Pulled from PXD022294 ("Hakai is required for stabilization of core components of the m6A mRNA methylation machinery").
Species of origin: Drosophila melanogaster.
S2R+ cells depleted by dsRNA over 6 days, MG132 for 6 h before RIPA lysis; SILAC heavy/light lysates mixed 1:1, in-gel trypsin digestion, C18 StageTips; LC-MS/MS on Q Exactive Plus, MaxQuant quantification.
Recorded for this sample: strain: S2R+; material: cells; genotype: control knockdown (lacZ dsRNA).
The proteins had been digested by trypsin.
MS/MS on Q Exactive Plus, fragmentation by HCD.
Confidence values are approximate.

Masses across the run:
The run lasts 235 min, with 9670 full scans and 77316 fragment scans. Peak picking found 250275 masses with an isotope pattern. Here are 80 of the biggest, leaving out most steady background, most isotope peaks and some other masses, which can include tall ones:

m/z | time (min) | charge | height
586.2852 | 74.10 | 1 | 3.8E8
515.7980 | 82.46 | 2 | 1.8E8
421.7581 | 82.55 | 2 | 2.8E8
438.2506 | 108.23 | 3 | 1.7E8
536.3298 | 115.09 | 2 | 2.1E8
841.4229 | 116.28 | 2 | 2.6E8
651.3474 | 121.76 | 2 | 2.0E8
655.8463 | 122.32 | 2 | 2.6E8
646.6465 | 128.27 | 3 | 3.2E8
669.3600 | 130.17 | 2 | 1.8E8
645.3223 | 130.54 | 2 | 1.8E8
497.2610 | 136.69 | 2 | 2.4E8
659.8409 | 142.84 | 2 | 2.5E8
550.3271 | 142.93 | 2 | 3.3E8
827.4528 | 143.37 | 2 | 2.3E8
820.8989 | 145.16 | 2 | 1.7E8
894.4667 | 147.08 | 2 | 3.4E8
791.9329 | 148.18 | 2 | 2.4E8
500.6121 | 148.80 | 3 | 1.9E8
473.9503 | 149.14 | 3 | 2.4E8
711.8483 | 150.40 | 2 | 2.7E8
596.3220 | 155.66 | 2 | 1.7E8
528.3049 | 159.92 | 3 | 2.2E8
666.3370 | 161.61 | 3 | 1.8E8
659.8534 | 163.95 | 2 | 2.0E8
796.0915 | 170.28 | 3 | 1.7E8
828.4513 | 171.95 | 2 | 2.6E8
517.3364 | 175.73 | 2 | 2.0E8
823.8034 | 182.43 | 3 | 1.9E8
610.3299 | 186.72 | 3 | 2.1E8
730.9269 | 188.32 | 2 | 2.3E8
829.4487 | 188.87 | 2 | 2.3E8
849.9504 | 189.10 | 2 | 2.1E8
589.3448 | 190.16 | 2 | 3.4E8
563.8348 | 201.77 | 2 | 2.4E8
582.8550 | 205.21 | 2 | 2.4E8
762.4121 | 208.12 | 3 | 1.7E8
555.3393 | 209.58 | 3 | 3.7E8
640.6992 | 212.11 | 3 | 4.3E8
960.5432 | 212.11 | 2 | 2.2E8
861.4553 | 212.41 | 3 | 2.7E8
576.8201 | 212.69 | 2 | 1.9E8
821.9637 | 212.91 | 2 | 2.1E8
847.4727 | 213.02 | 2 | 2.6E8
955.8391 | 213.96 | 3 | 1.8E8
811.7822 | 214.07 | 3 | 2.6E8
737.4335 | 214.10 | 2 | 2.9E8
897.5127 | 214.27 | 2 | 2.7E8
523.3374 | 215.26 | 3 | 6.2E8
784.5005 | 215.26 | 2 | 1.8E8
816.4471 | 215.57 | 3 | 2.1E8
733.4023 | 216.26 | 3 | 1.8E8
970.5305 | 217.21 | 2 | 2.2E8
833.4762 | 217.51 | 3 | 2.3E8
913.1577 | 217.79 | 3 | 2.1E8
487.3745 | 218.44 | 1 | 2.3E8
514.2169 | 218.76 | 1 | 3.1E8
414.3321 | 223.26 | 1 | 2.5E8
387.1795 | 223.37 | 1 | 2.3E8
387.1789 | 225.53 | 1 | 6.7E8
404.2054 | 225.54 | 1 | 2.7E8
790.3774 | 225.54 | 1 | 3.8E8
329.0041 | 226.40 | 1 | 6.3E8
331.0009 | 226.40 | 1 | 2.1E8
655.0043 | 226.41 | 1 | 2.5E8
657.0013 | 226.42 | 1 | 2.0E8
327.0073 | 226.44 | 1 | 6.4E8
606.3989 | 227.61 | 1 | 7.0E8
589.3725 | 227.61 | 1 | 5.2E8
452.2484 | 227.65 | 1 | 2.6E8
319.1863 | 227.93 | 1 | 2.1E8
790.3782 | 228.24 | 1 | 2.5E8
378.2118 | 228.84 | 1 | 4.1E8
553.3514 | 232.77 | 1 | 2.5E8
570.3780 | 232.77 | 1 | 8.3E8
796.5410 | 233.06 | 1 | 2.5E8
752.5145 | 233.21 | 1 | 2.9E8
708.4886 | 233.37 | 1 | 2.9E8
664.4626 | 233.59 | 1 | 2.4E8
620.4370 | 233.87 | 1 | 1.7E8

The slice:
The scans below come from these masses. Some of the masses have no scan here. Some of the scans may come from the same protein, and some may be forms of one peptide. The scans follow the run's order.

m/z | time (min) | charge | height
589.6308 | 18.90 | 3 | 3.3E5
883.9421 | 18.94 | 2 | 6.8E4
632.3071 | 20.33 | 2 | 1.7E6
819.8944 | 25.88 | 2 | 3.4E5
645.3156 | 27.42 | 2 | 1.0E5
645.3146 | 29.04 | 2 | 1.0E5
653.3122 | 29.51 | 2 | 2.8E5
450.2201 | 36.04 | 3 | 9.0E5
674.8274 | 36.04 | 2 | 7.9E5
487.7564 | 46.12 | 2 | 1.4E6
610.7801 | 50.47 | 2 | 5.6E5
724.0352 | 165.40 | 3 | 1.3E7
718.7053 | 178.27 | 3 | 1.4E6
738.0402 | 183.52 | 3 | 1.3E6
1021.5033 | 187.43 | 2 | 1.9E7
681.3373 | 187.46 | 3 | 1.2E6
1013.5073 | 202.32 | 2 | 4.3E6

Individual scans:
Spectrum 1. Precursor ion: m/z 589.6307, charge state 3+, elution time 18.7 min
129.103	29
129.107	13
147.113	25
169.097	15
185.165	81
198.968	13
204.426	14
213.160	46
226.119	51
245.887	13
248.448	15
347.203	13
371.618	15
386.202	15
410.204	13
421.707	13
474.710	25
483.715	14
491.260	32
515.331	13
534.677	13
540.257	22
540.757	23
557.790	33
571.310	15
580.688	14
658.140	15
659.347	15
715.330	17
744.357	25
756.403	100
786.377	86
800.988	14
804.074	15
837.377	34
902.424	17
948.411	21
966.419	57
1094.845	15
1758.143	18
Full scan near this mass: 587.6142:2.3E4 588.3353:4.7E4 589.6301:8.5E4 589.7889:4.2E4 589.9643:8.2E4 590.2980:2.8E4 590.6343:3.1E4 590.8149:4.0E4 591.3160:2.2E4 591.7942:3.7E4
Matched peaks: y1 147.11 | y5 659.35 | y6 756.40 | y8 2+ 491.26 | b8 715.33 | b9 786.38 | y1-H2O 129.10 | y3-NH3 386.20 | b2-NH3 169.10 | b3-NH3 226.12
First choice: KGGQDSAAAPQPQQQQK, fairly confident, 90%

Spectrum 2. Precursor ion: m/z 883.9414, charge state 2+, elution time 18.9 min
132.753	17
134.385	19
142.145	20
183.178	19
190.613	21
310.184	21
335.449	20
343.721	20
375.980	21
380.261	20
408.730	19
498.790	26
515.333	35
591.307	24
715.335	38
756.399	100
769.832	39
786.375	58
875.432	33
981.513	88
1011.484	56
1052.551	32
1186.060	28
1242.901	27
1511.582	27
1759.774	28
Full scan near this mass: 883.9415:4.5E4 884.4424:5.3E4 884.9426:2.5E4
The same neutral mass as scan 1, at another charge and at about the same time. Recurring here: that scan's b8, b9 and y6.
Matched peaks: y6 756.40 | y8 981.51 | y9 1052.55 | b8 715.34 | b9 786.38 | b11 1011.48 | parent-NH3 2+ 875.43
First choice: KGGQDSAAAPQPQQQQK, tentative, 60%; or none of these, tentative, 40%

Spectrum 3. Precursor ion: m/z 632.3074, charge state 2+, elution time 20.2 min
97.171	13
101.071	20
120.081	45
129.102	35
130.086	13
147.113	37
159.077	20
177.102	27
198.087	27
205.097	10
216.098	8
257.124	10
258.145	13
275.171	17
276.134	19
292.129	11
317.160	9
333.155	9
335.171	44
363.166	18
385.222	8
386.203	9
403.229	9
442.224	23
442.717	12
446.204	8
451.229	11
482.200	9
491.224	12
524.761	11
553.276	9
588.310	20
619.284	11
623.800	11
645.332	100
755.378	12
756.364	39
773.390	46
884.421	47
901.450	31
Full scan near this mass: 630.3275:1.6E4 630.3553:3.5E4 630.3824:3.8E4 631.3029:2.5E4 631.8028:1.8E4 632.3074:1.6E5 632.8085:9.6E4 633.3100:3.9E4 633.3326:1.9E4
Matched peaks: y1 147.11 | y2 275.17 | y3 403.23 | y5 588.31 | y6 645.33 | y7 773.39 | y8 901.45 | y8 2+ 451.23 | y9 2+ 524.76 | y10 2+ 553.28 | b2 159.08 | b3 216.10 | b4 363.17 | b5 491.22 | b6 619.28 | y1-H2O 129.10 | y1-NH3 130.09 | y2-NH3 258.15 | y3-H2O 385.22 | y3-NH3 386.20 | y7-NH3 756.36 | y8-NH3 884.42 | y8-NH3 2+ 442.72 | b3-H2O 198.09 | a4 335.17 | parent-NH3 2+ 623.80 | int(GF-CO) 177.10 | int(GF) 205.10 | int(QQ) 257.12 | int(FQ) 276.13 | int(SGF) 292.13 | int(GFQ) 333.16 | imm(Q) 101.07 | imm(F) 120.08
First choice: ASGFQQGGQQQK, confident, 99%

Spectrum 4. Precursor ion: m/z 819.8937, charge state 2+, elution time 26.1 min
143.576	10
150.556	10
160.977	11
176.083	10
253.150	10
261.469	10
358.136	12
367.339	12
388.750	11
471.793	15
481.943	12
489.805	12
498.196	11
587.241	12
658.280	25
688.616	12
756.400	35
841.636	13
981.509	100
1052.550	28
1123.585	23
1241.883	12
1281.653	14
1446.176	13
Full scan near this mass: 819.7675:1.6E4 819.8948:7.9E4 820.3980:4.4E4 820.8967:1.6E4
Against scan 1, this peptide measures about 128.10 Da lighter. Recurring here: that scan's y6. Moved by the same mass: that scan's b8 to 587.24 (b7 here), b9 to 658.28 (b8 here).
Matched peaks: y6 756.40 | y8 981.51 | y9 1052.55 | y10 1123.59 | y12 1281.65 | b4 358.14 | b7 587.24 | b8 658.28 | b6-H2O 498.20
First choice: GGQDSAAAPQPQQQQK, fairly confident, 90%

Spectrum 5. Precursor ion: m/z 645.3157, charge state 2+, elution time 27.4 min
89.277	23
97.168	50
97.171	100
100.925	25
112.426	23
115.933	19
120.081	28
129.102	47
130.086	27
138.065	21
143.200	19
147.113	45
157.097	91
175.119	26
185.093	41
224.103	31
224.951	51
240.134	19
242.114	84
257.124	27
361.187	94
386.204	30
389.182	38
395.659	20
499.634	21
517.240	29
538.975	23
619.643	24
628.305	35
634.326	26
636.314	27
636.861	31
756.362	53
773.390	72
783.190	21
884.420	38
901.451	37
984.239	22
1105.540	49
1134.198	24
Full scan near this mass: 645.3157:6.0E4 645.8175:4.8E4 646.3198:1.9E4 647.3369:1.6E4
Matched peaks: y1 147.11 | y7 773.39 | y8 901.45 | y10 1105.54 | b2 185.09 | b3 242.11 | b4 389.18 | b5 517.24 | y1-H2O 129.10 | y1-NH3 130.09 | y3-NH3 386.20 | y6-NH3 628.31 | y7-NH3 756.36 | y8-NH3 884.42 | b3-H2O 224.10 | a2 157.10 | a4 361.19 | parent-H2O 2+ 636.31 | int(QQ) 257.12 | imm(F) 120.08
First choice: (+26)-ASGFQQGGQQQK, tentative, 40%; or none of these, tentative, 60%

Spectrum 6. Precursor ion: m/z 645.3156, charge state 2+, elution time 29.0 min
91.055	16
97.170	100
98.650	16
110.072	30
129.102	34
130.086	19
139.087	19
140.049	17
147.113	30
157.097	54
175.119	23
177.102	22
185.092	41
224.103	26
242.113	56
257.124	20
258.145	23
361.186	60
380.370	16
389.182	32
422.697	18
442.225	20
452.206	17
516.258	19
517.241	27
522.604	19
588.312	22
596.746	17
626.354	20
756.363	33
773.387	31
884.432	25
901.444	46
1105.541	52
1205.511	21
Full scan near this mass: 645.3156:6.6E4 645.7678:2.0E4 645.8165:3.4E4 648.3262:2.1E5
Compared with scan 3, this peptide measures about 26.02 Da heavier. The peaks in common include scan 3's y1, y5, y7 and y8. Moved by the same mass: that scan's b2 to 185.09, b3 to 242.11, b4 to 389.18, b5 to 517.24.
Matched peaks: y1 147.11 | y5 588.31 | y7 773.39 | y8 901.44 | y10 1105.54 | b2 185.09 | b3 242.11 | b4 389.18 | b5 517.24 | y1-H2O 129.10 | y1-NH3 130.09 | y2-NH3 258.15 | y7-NH3 756.36 | y8-NH3 884.43 | b3-H2O 224.10 | a2 157.10 | a4 361.19 | int(QQ) 257.12
First choice: (+26)-ASGFQQGGQQQK, fairly confident, 85%; or none of these, doubtful, 15%

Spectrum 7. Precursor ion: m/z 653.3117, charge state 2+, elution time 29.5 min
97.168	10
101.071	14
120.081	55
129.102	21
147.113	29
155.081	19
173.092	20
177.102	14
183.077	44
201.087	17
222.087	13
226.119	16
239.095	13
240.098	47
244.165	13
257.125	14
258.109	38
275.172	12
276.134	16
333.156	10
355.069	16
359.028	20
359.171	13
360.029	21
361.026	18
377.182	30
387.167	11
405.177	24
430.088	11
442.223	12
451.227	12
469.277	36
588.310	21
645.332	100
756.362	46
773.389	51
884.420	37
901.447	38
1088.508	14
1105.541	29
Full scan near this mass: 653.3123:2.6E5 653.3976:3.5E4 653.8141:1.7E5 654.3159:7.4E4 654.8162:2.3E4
Relative to scan 3, the neutral mass is about 42.01 Da heavier. The peaks in common include scan 3's y1, y2, y5, y6, y7, y8 and y8 2+. Moved by the same mass: that scan's b2 to 201.09, b3 to 258.11, b4 to 405.18.
Matched peaks: y1 147.11 | y2 275.17 | y5 588.31 | y6 645.33 | y7 773.39 | y8 901.45 | y8 2+ 451.23 | y10 1105.54 | b2 201.09 | b3 258.11 | b4 405.18 | y1-H2O 129.10 | y7-NH3 756.36 | y8-NH3 884.42 | y10-NH3 1088.51 | b2-H2O 183.08 | b3-H2O 240.10 | b4-H2O 387.17 | a2 173.09 | a4 377.18 | int(QQ) 257.13 | int(FQ) 276.13 | int(GFQ) 333.16 | imm(Q) 101.07 | imm(F) 120.08
First choice: (ac)-ASGFQQGGQQQK, fairly confident, 85%; or none of these, doubtful, 15%

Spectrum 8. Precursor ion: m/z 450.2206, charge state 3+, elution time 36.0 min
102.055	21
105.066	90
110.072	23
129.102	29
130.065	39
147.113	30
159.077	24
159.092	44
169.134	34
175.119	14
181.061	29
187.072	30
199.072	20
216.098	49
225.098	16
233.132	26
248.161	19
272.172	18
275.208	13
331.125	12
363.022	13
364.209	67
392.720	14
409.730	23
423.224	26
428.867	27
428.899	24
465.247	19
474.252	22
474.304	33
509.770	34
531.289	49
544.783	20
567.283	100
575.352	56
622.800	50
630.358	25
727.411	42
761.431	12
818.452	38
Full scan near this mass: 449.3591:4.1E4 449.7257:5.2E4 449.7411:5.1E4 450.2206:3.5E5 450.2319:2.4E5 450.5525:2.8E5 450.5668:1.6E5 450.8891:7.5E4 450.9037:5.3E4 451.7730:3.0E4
Matched peaks: y1 147.11 | y2 275.21 | y4 474.30 | y5 575.35 | y6 761.43 | y7 818.45 | y7 2+ 409.73 | y8 2+ 474.25 | y9 2+ 509.77 | y10 2+ 567.28 | b2 216.10 | b3 331.13 | y1-H2O 129.10 | y8-H2O 2+ 465.25 | y11-NH3 2+ 622.80 | b2-NH3 199.07 | int(DA-CO) 159.08 | int(DA) 187.07 | imm(E) 102.06 | imm(W) 159.09
First choice: SQDAEGWTAQKK, confident, 99%

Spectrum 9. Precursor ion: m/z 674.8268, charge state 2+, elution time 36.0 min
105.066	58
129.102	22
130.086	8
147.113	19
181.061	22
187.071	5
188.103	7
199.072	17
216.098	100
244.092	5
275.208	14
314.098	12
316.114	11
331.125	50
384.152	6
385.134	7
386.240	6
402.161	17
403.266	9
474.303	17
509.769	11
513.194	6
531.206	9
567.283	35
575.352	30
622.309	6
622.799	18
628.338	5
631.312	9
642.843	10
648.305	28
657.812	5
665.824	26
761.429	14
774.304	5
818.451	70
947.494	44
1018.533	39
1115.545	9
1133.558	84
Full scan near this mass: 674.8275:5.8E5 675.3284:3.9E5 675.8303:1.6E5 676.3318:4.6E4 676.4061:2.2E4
Same neutral mass as scan 8, in a different charge state and at about the same time. Shared peaks include that scan's y1, y2, y4, y5, y6, y7, y9 2+ and y10 2+.
Matched peaks: y1 147.11 | y2 275.21 | y3 403.27 | y4 474.30 | y5 575.35 | y6 761.43 | y7 818.45 | y8 947.49 | y9 1018.53 | y9 2+ 509.77 | y10 1133.56 | y10 2+ 567.28 | y11 2+ 631.31 | b2 216.10 | b3 331.13 | b4 402.16 | b5 531.21 | b7 774.30 | y1-H2O 129.10 | y1-NH3 130.09 | y3-NH3 386.24 | y10-H2O 1115.55 | y11-H2O 2+ 622.31 | y11-NH3 2+ 622.80 | b2-NH3 199.07 | b3-NH3 314.10 | b4-H2O 384.15 | b4-NH3 385.13 | b5-H2O 513.19 | a2 188.10 | parent-H2O 2+ 665.82 | int(DA) 187.07 | int(QD) 244.09 | int(DAE) 316.11
First choice: SQDAEGWTAQKK, confident, 99%

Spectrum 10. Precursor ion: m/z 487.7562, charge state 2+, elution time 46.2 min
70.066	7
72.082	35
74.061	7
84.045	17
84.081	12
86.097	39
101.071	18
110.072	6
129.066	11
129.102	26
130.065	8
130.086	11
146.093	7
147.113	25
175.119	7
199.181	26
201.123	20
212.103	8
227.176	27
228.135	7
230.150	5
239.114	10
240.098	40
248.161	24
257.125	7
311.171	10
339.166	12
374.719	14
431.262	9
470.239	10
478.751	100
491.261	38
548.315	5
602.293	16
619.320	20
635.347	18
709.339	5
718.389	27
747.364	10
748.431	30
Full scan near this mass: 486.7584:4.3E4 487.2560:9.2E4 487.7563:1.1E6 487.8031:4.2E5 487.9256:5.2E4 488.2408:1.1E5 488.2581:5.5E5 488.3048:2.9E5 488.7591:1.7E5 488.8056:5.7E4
Matched peaks: y1 147.11 | y2 248.16 | y4 491.26 | y5 619.32 | y6 718.39 | b2 257.13 | y1-H2O 129.10 | y1-NH3 130.09 | y2-H2O 230.15 | y5-NH3 602.29 | b2-H2O 239.11 | b2-NH3 240.10 | b3-NH3 339.17 | b6-H2O 709.34 | a1 101.07 | parent-H2O 2+ 478.75 | int(QV) 228.14 | imm(V) 72.08 | imm(T) 74.06 | imm(Q-NH3) 84.05 | imm(K-NH3) 84.08
First choice: QQVQGWTK, confident, 99%

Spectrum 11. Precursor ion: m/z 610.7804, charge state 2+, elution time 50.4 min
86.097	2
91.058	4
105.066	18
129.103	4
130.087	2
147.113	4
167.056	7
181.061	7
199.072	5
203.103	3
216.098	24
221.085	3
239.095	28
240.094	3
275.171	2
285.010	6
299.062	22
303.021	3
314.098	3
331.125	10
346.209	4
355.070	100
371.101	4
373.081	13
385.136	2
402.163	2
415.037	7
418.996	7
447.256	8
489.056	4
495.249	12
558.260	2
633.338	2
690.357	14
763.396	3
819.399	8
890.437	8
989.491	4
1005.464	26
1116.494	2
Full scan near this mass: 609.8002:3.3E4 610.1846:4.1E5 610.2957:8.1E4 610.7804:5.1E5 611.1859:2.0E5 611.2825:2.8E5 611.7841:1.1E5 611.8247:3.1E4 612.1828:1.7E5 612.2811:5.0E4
Against scan 9, this peptide measures about 128.09 Da lighter. Recurring here: scan 9's b2, b3, b4 and y1. Moved by the same mass: scan 9's y3 to 275.17 (y2 here), y4 to 346.21 (y3 here), y5 to 447.26 (y4 here), y6 to 633.34 (y5 here), y7 to 690.36 (y6 here).
Matched peaks: y1 147.11 | y2 275.17 | y3 346.21 | y4 447.26 | y5 633.34 | y6 690.36 | y7 819.40 | y8 890.44 | y9 1005.46 | b2 216.10 | b3 331.13 | b4 402.16 | y1-H2O 129.10 | y1-NH3 130.09 | y10-NH3 1116.49 | y10-H2O 2+ 558.26 | b2-NH3 199.07 | b3-NH3 314.10 | b4-NH3 385.14
First choice: SQDAEGWTAQK, confident, 99%

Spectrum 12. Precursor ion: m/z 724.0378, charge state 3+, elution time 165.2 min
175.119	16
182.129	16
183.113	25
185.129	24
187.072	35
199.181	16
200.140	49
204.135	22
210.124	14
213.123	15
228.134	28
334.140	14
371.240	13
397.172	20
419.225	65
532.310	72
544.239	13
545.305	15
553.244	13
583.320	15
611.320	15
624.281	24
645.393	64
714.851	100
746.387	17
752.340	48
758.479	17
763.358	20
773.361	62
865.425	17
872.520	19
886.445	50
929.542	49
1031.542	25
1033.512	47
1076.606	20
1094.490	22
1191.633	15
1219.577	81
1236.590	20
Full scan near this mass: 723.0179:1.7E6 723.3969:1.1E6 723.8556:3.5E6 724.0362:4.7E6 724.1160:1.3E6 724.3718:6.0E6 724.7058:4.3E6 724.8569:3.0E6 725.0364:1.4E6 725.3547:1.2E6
Matched peaks: y2 204.14 | y4 419.23 | y5 532.31 | y6 645.39 | y7 758.48 | y8 872.52 | y9 929.54 | y10 1076.61 | y11 1191.63 | b4 553.24 | b5 624.28 | b6 752.34 | b7 865.43 | b9 1094.49 | b13 2+ 763.36
First choice: KM(ox)NYAQLNDFGNLIISQGK, confident, 99%

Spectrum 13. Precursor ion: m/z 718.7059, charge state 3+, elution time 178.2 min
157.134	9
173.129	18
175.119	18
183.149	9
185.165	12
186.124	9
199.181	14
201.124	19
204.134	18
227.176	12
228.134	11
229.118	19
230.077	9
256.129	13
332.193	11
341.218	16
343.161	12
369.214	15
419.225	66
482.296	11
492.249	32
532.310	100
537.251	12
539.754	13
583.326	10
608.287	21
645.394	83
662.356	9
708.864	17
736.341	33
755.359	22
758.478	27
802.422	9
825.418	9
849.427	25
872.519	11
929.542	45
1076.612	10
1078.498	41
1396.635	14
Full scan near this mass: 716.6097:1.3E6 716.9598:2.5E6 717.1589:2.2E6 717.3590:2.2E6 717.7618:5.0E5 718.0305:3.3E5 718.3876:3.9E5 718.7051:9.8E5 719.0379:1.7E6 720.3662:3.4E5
Relative to scan 12, this peptide measures about 16.00 Da lighter. The peaks in common include scan 12's y2, y4, y5, y6, y7, y8, y9 and y10. Moved by the same mass: scan 12's b4 to 537.25, b5 to 608.29, b6 to 736.34, b7 to 849.43, b9 to 1078.50.
Matched peaks: y2 204.13 | y3 332.19 | y4 419.23 | y5 532.31 | y6 645.39 | y7 758.48 | y8 872.52 | y9 929.54 | y10 1076.61 | b4 537.25 | b5 608.29 | b6 736.34 | b7 849.43 | b9 1078.50 | b9 2+ 539.75 | b12 1396.64 | b13 2+ 755.36 | y2-H2O 186.12 | int(IS-CO) 173.13 | int(LI-CO) 199.18 | int(IS) 201.12 | int(LI) 227.18 | int(LN) 228.13 | int(ND) 230.08 | int(NLI) 341.22 | int(LND) 343.16
First choice: KMNYAQLNDFGNLIISQGK, confident, 99%

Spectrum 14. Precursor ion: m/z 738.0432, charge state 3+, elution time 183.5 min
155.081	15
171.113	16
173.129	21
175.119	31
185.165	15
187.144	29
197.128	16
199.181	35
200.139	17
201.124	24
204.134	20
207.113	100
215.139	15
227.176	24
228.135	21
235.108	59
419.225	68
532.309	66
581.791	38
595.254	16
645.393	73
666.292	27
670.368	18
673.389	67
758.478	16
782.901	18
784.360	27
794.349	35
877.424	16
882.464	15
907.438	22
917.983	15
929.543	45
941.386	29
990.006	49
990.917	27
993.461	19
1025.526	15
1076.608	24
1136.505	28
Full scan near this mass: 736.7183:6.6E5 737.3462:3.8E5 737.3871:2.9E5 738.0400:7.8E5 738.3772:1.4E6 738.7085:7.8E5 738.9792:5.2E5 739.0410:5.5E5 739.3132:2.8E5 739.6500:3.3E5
Relative to scan 12, this peptide measures about 42.02 Da heavier. Recurring here: scan 12's y2, y4, y5, y6, y7, y9 and y10. Shifted by that mass: that scan's b4 to 595.25, b5 to 666.29, b6 to 794.35, b7 to 907.44, b9 to 1136.51.
Matched peaks: y2 204.13 | y4 419.23 | y5 532.31 | y6 645.39 | y7 758.48 | y9 929.54 | y10 1076.61 | b1 171.11 | b4 595.25 | b5 666.29 | b6 794.35 | b7 907.44 | b9 1136.51 | b13 2+ 784.36 | int(IS-CO) 173.13 | int(LI-CO) 199.18 | int(LN-CO) 200.14 | int(IS) 201.12 | int(YA-CO) 207.11 | int(LI) 227.18 | int(LN) 228.14 | int(YA) 235.11
First choice: (ac)-KM(ox)NYAQLNDFGNLIISQGK, fairly confident, 90%

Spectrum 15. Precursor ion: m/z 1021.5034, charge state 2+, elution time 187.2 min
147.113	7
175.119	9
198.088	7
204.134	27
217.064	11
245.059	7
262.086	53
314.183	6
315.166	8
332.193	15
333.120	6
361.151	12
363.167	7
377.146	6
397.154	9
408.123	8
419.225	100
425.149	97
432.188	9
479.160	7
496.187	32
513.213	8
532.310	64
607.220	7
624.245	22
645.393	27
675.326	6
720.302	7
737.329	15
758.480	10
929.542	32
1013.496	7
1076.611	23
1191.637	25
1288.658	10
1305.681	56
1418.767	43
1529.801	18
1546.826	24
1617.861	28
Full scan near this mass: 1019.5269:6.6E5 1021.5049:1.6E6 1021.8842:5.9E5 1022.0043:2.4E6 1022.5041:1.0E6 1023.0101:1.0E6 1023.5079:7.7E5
Against scan 12, this peptide measures about 128.10 Da lighter. Recurring here: that scan's y2, y4, y5, y6, y7, y9, y10 and y11. Shifted by that mass: that scan's b4 to 425.15 (b3 here), b5 to 496.19 (b4 here), b6 to 624.25 (b5 here), b7 to 737.33 (b6 here).
Matched peaks: y1 147.11 | y2 204.13 | y3 332.19 | y4 419.23 | y5 532.31 | y6 645.39 | y7 758.48 | y9 929.54 | y10 1076.61 | y11 1191.64 | y12 1305.68 | y13 1418.77 | y14 1546.83 | y15 1617.86 | b2 262.09 | b3 425.15 | b4 496.19 | b5 624.25 | b6 737.33 | y3-H2O 314.18 | y3-NH3 315.17 | y12-NH3 1288.66 | y14-NH3 1529.80 | b2-CH4SO 198.09 | b2-NH3 245.06 | b3-CH4SO 361.15 | b3-NH3 408.12 | b4-CH4SO 432.19 | b4-NH3 479.16 | b5-NH3 607.22 | b6-NH3 720.30 | a3 397.15 | int(YAQ) 363.17 | int(NDF) 377.15
First choice: M(ox)NYAQLNDFGNLIISQGK, confident, 99%

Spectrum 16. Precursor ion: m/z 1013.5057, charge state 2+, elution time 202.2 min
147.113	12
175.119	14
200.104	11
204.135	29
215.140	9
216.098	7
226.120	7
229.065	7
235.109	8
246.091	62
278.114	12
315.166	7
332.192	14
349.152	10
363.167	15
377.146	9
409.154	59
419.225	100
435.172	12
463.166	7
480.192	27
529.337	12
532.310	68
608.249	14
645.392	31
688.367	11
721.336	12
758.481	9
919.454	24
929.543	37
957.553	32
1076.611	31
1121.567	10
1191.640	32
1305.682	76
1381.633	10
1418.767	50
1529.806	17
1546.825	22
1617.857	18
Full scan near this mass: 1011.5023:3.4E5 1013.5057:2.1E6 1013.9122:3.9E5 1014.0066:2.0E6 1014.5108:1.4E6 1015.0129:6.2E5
Against scan 15, the neutral mass is about 16.00 Da lighter. Recurring here: scan 15's y7, y9, y10, y11, y12, y13, y14 and y15. Shifted by that mass: that scan's b2 to 246.09, b3 to 409.15, b4 to 480.19, b5 to 608.25, b6 to 721.34.
Matched peaks: y1 147.11 | y2 204.14 | y3 332.19 | y4 419.23 | y5 532.31 | y6 645.39 | y7 758.48 | y9 929.54 | y10 1076.61 | y11 1191.64 | y12 1305.68 | y13 1418.77 | y14 1546.83 | y15 1617.86 | b2 246.09 | b3 409.15 | b4 480.19 | b5 608.25 | b6 721.34 | b12 1381.63 | y3-NH3 315.17 | y14-NH3 1529.81 | b2-NH3 229.07 | b4-NH3 463.17 | int(AQ) 200.10 | int(SQ) 216.10 | int(YA) 235.11 | int(NY) 278.11 | int(NYA) 349.15 | int(YAQ) 363.17 | int(NDF) 377.15
First choice: MNYAQLNDFGNLIISQGK, confident, 99%

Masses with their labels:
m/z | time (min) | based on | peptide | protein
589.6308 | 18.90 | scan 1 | KGGQDSAAAPQPQQQQK | AGO2
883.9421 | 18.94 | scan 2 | KGGQDSAAAPQPQQQQK (uncertain) | AGO2, if the peptide is right
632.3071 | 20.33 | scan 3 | ASGFQQGGQQQK | AGO2
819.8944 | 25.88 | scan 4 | GGQDSAAAPQPQQQQK | AGO2
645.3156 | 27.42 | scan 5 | (+26)-ASGFQQGGQQQK (only a guess) | AGO2, if the peptide is right
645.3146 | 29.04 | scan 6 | (+26)-ASGFQQGGQQQK | AGO2
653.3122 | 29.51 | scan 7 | (ac)-ASGFQQGGQQQK | AGO2
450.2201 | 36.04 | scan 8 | SQDAEGWTAQKK | AGO2
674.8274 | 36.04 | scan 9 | SQDAEGWTAQKK | AGO2
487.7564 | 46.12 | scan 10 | QQVQGWTK | AGO2
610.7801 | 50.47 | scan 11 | SQDAEGWTAQK | AGO2
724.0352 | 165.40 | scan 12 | KM(ox)NYAQLNDFGNLIISQGK | a variant or close relative of AGO2
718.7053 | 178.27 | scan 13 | KMNYAQLNDFGNLIISQGK | a variant or close relative of AGO2
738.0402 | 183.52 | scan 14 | (ac)-KM(ox)NYAQLNDFGNLIISQGK | a variant or close relative of AGO2
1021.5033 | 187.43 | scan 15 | M(ox)NYAQLNDFGNLIISQGK | a variant or close relative of AGO2
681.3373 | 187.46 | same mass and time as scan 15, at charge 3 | M(ox)NYAQLNDFGNLIISQGK | a variant or close relative of AGO2
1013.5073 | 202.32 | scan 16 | MNYAQLNDFGNLIISQGK | a variant or close relative of AGO2

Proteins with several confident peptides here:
- Scans 1, 3, 4, 6, 7, 8, 9, 10, 11, 12, 13, 14, 15 and 16: 8 peptides of Protein argonaute-2 (AGO2, Q9VUQ5) or of its close relatives. Scans 2 and 5 may belong here too.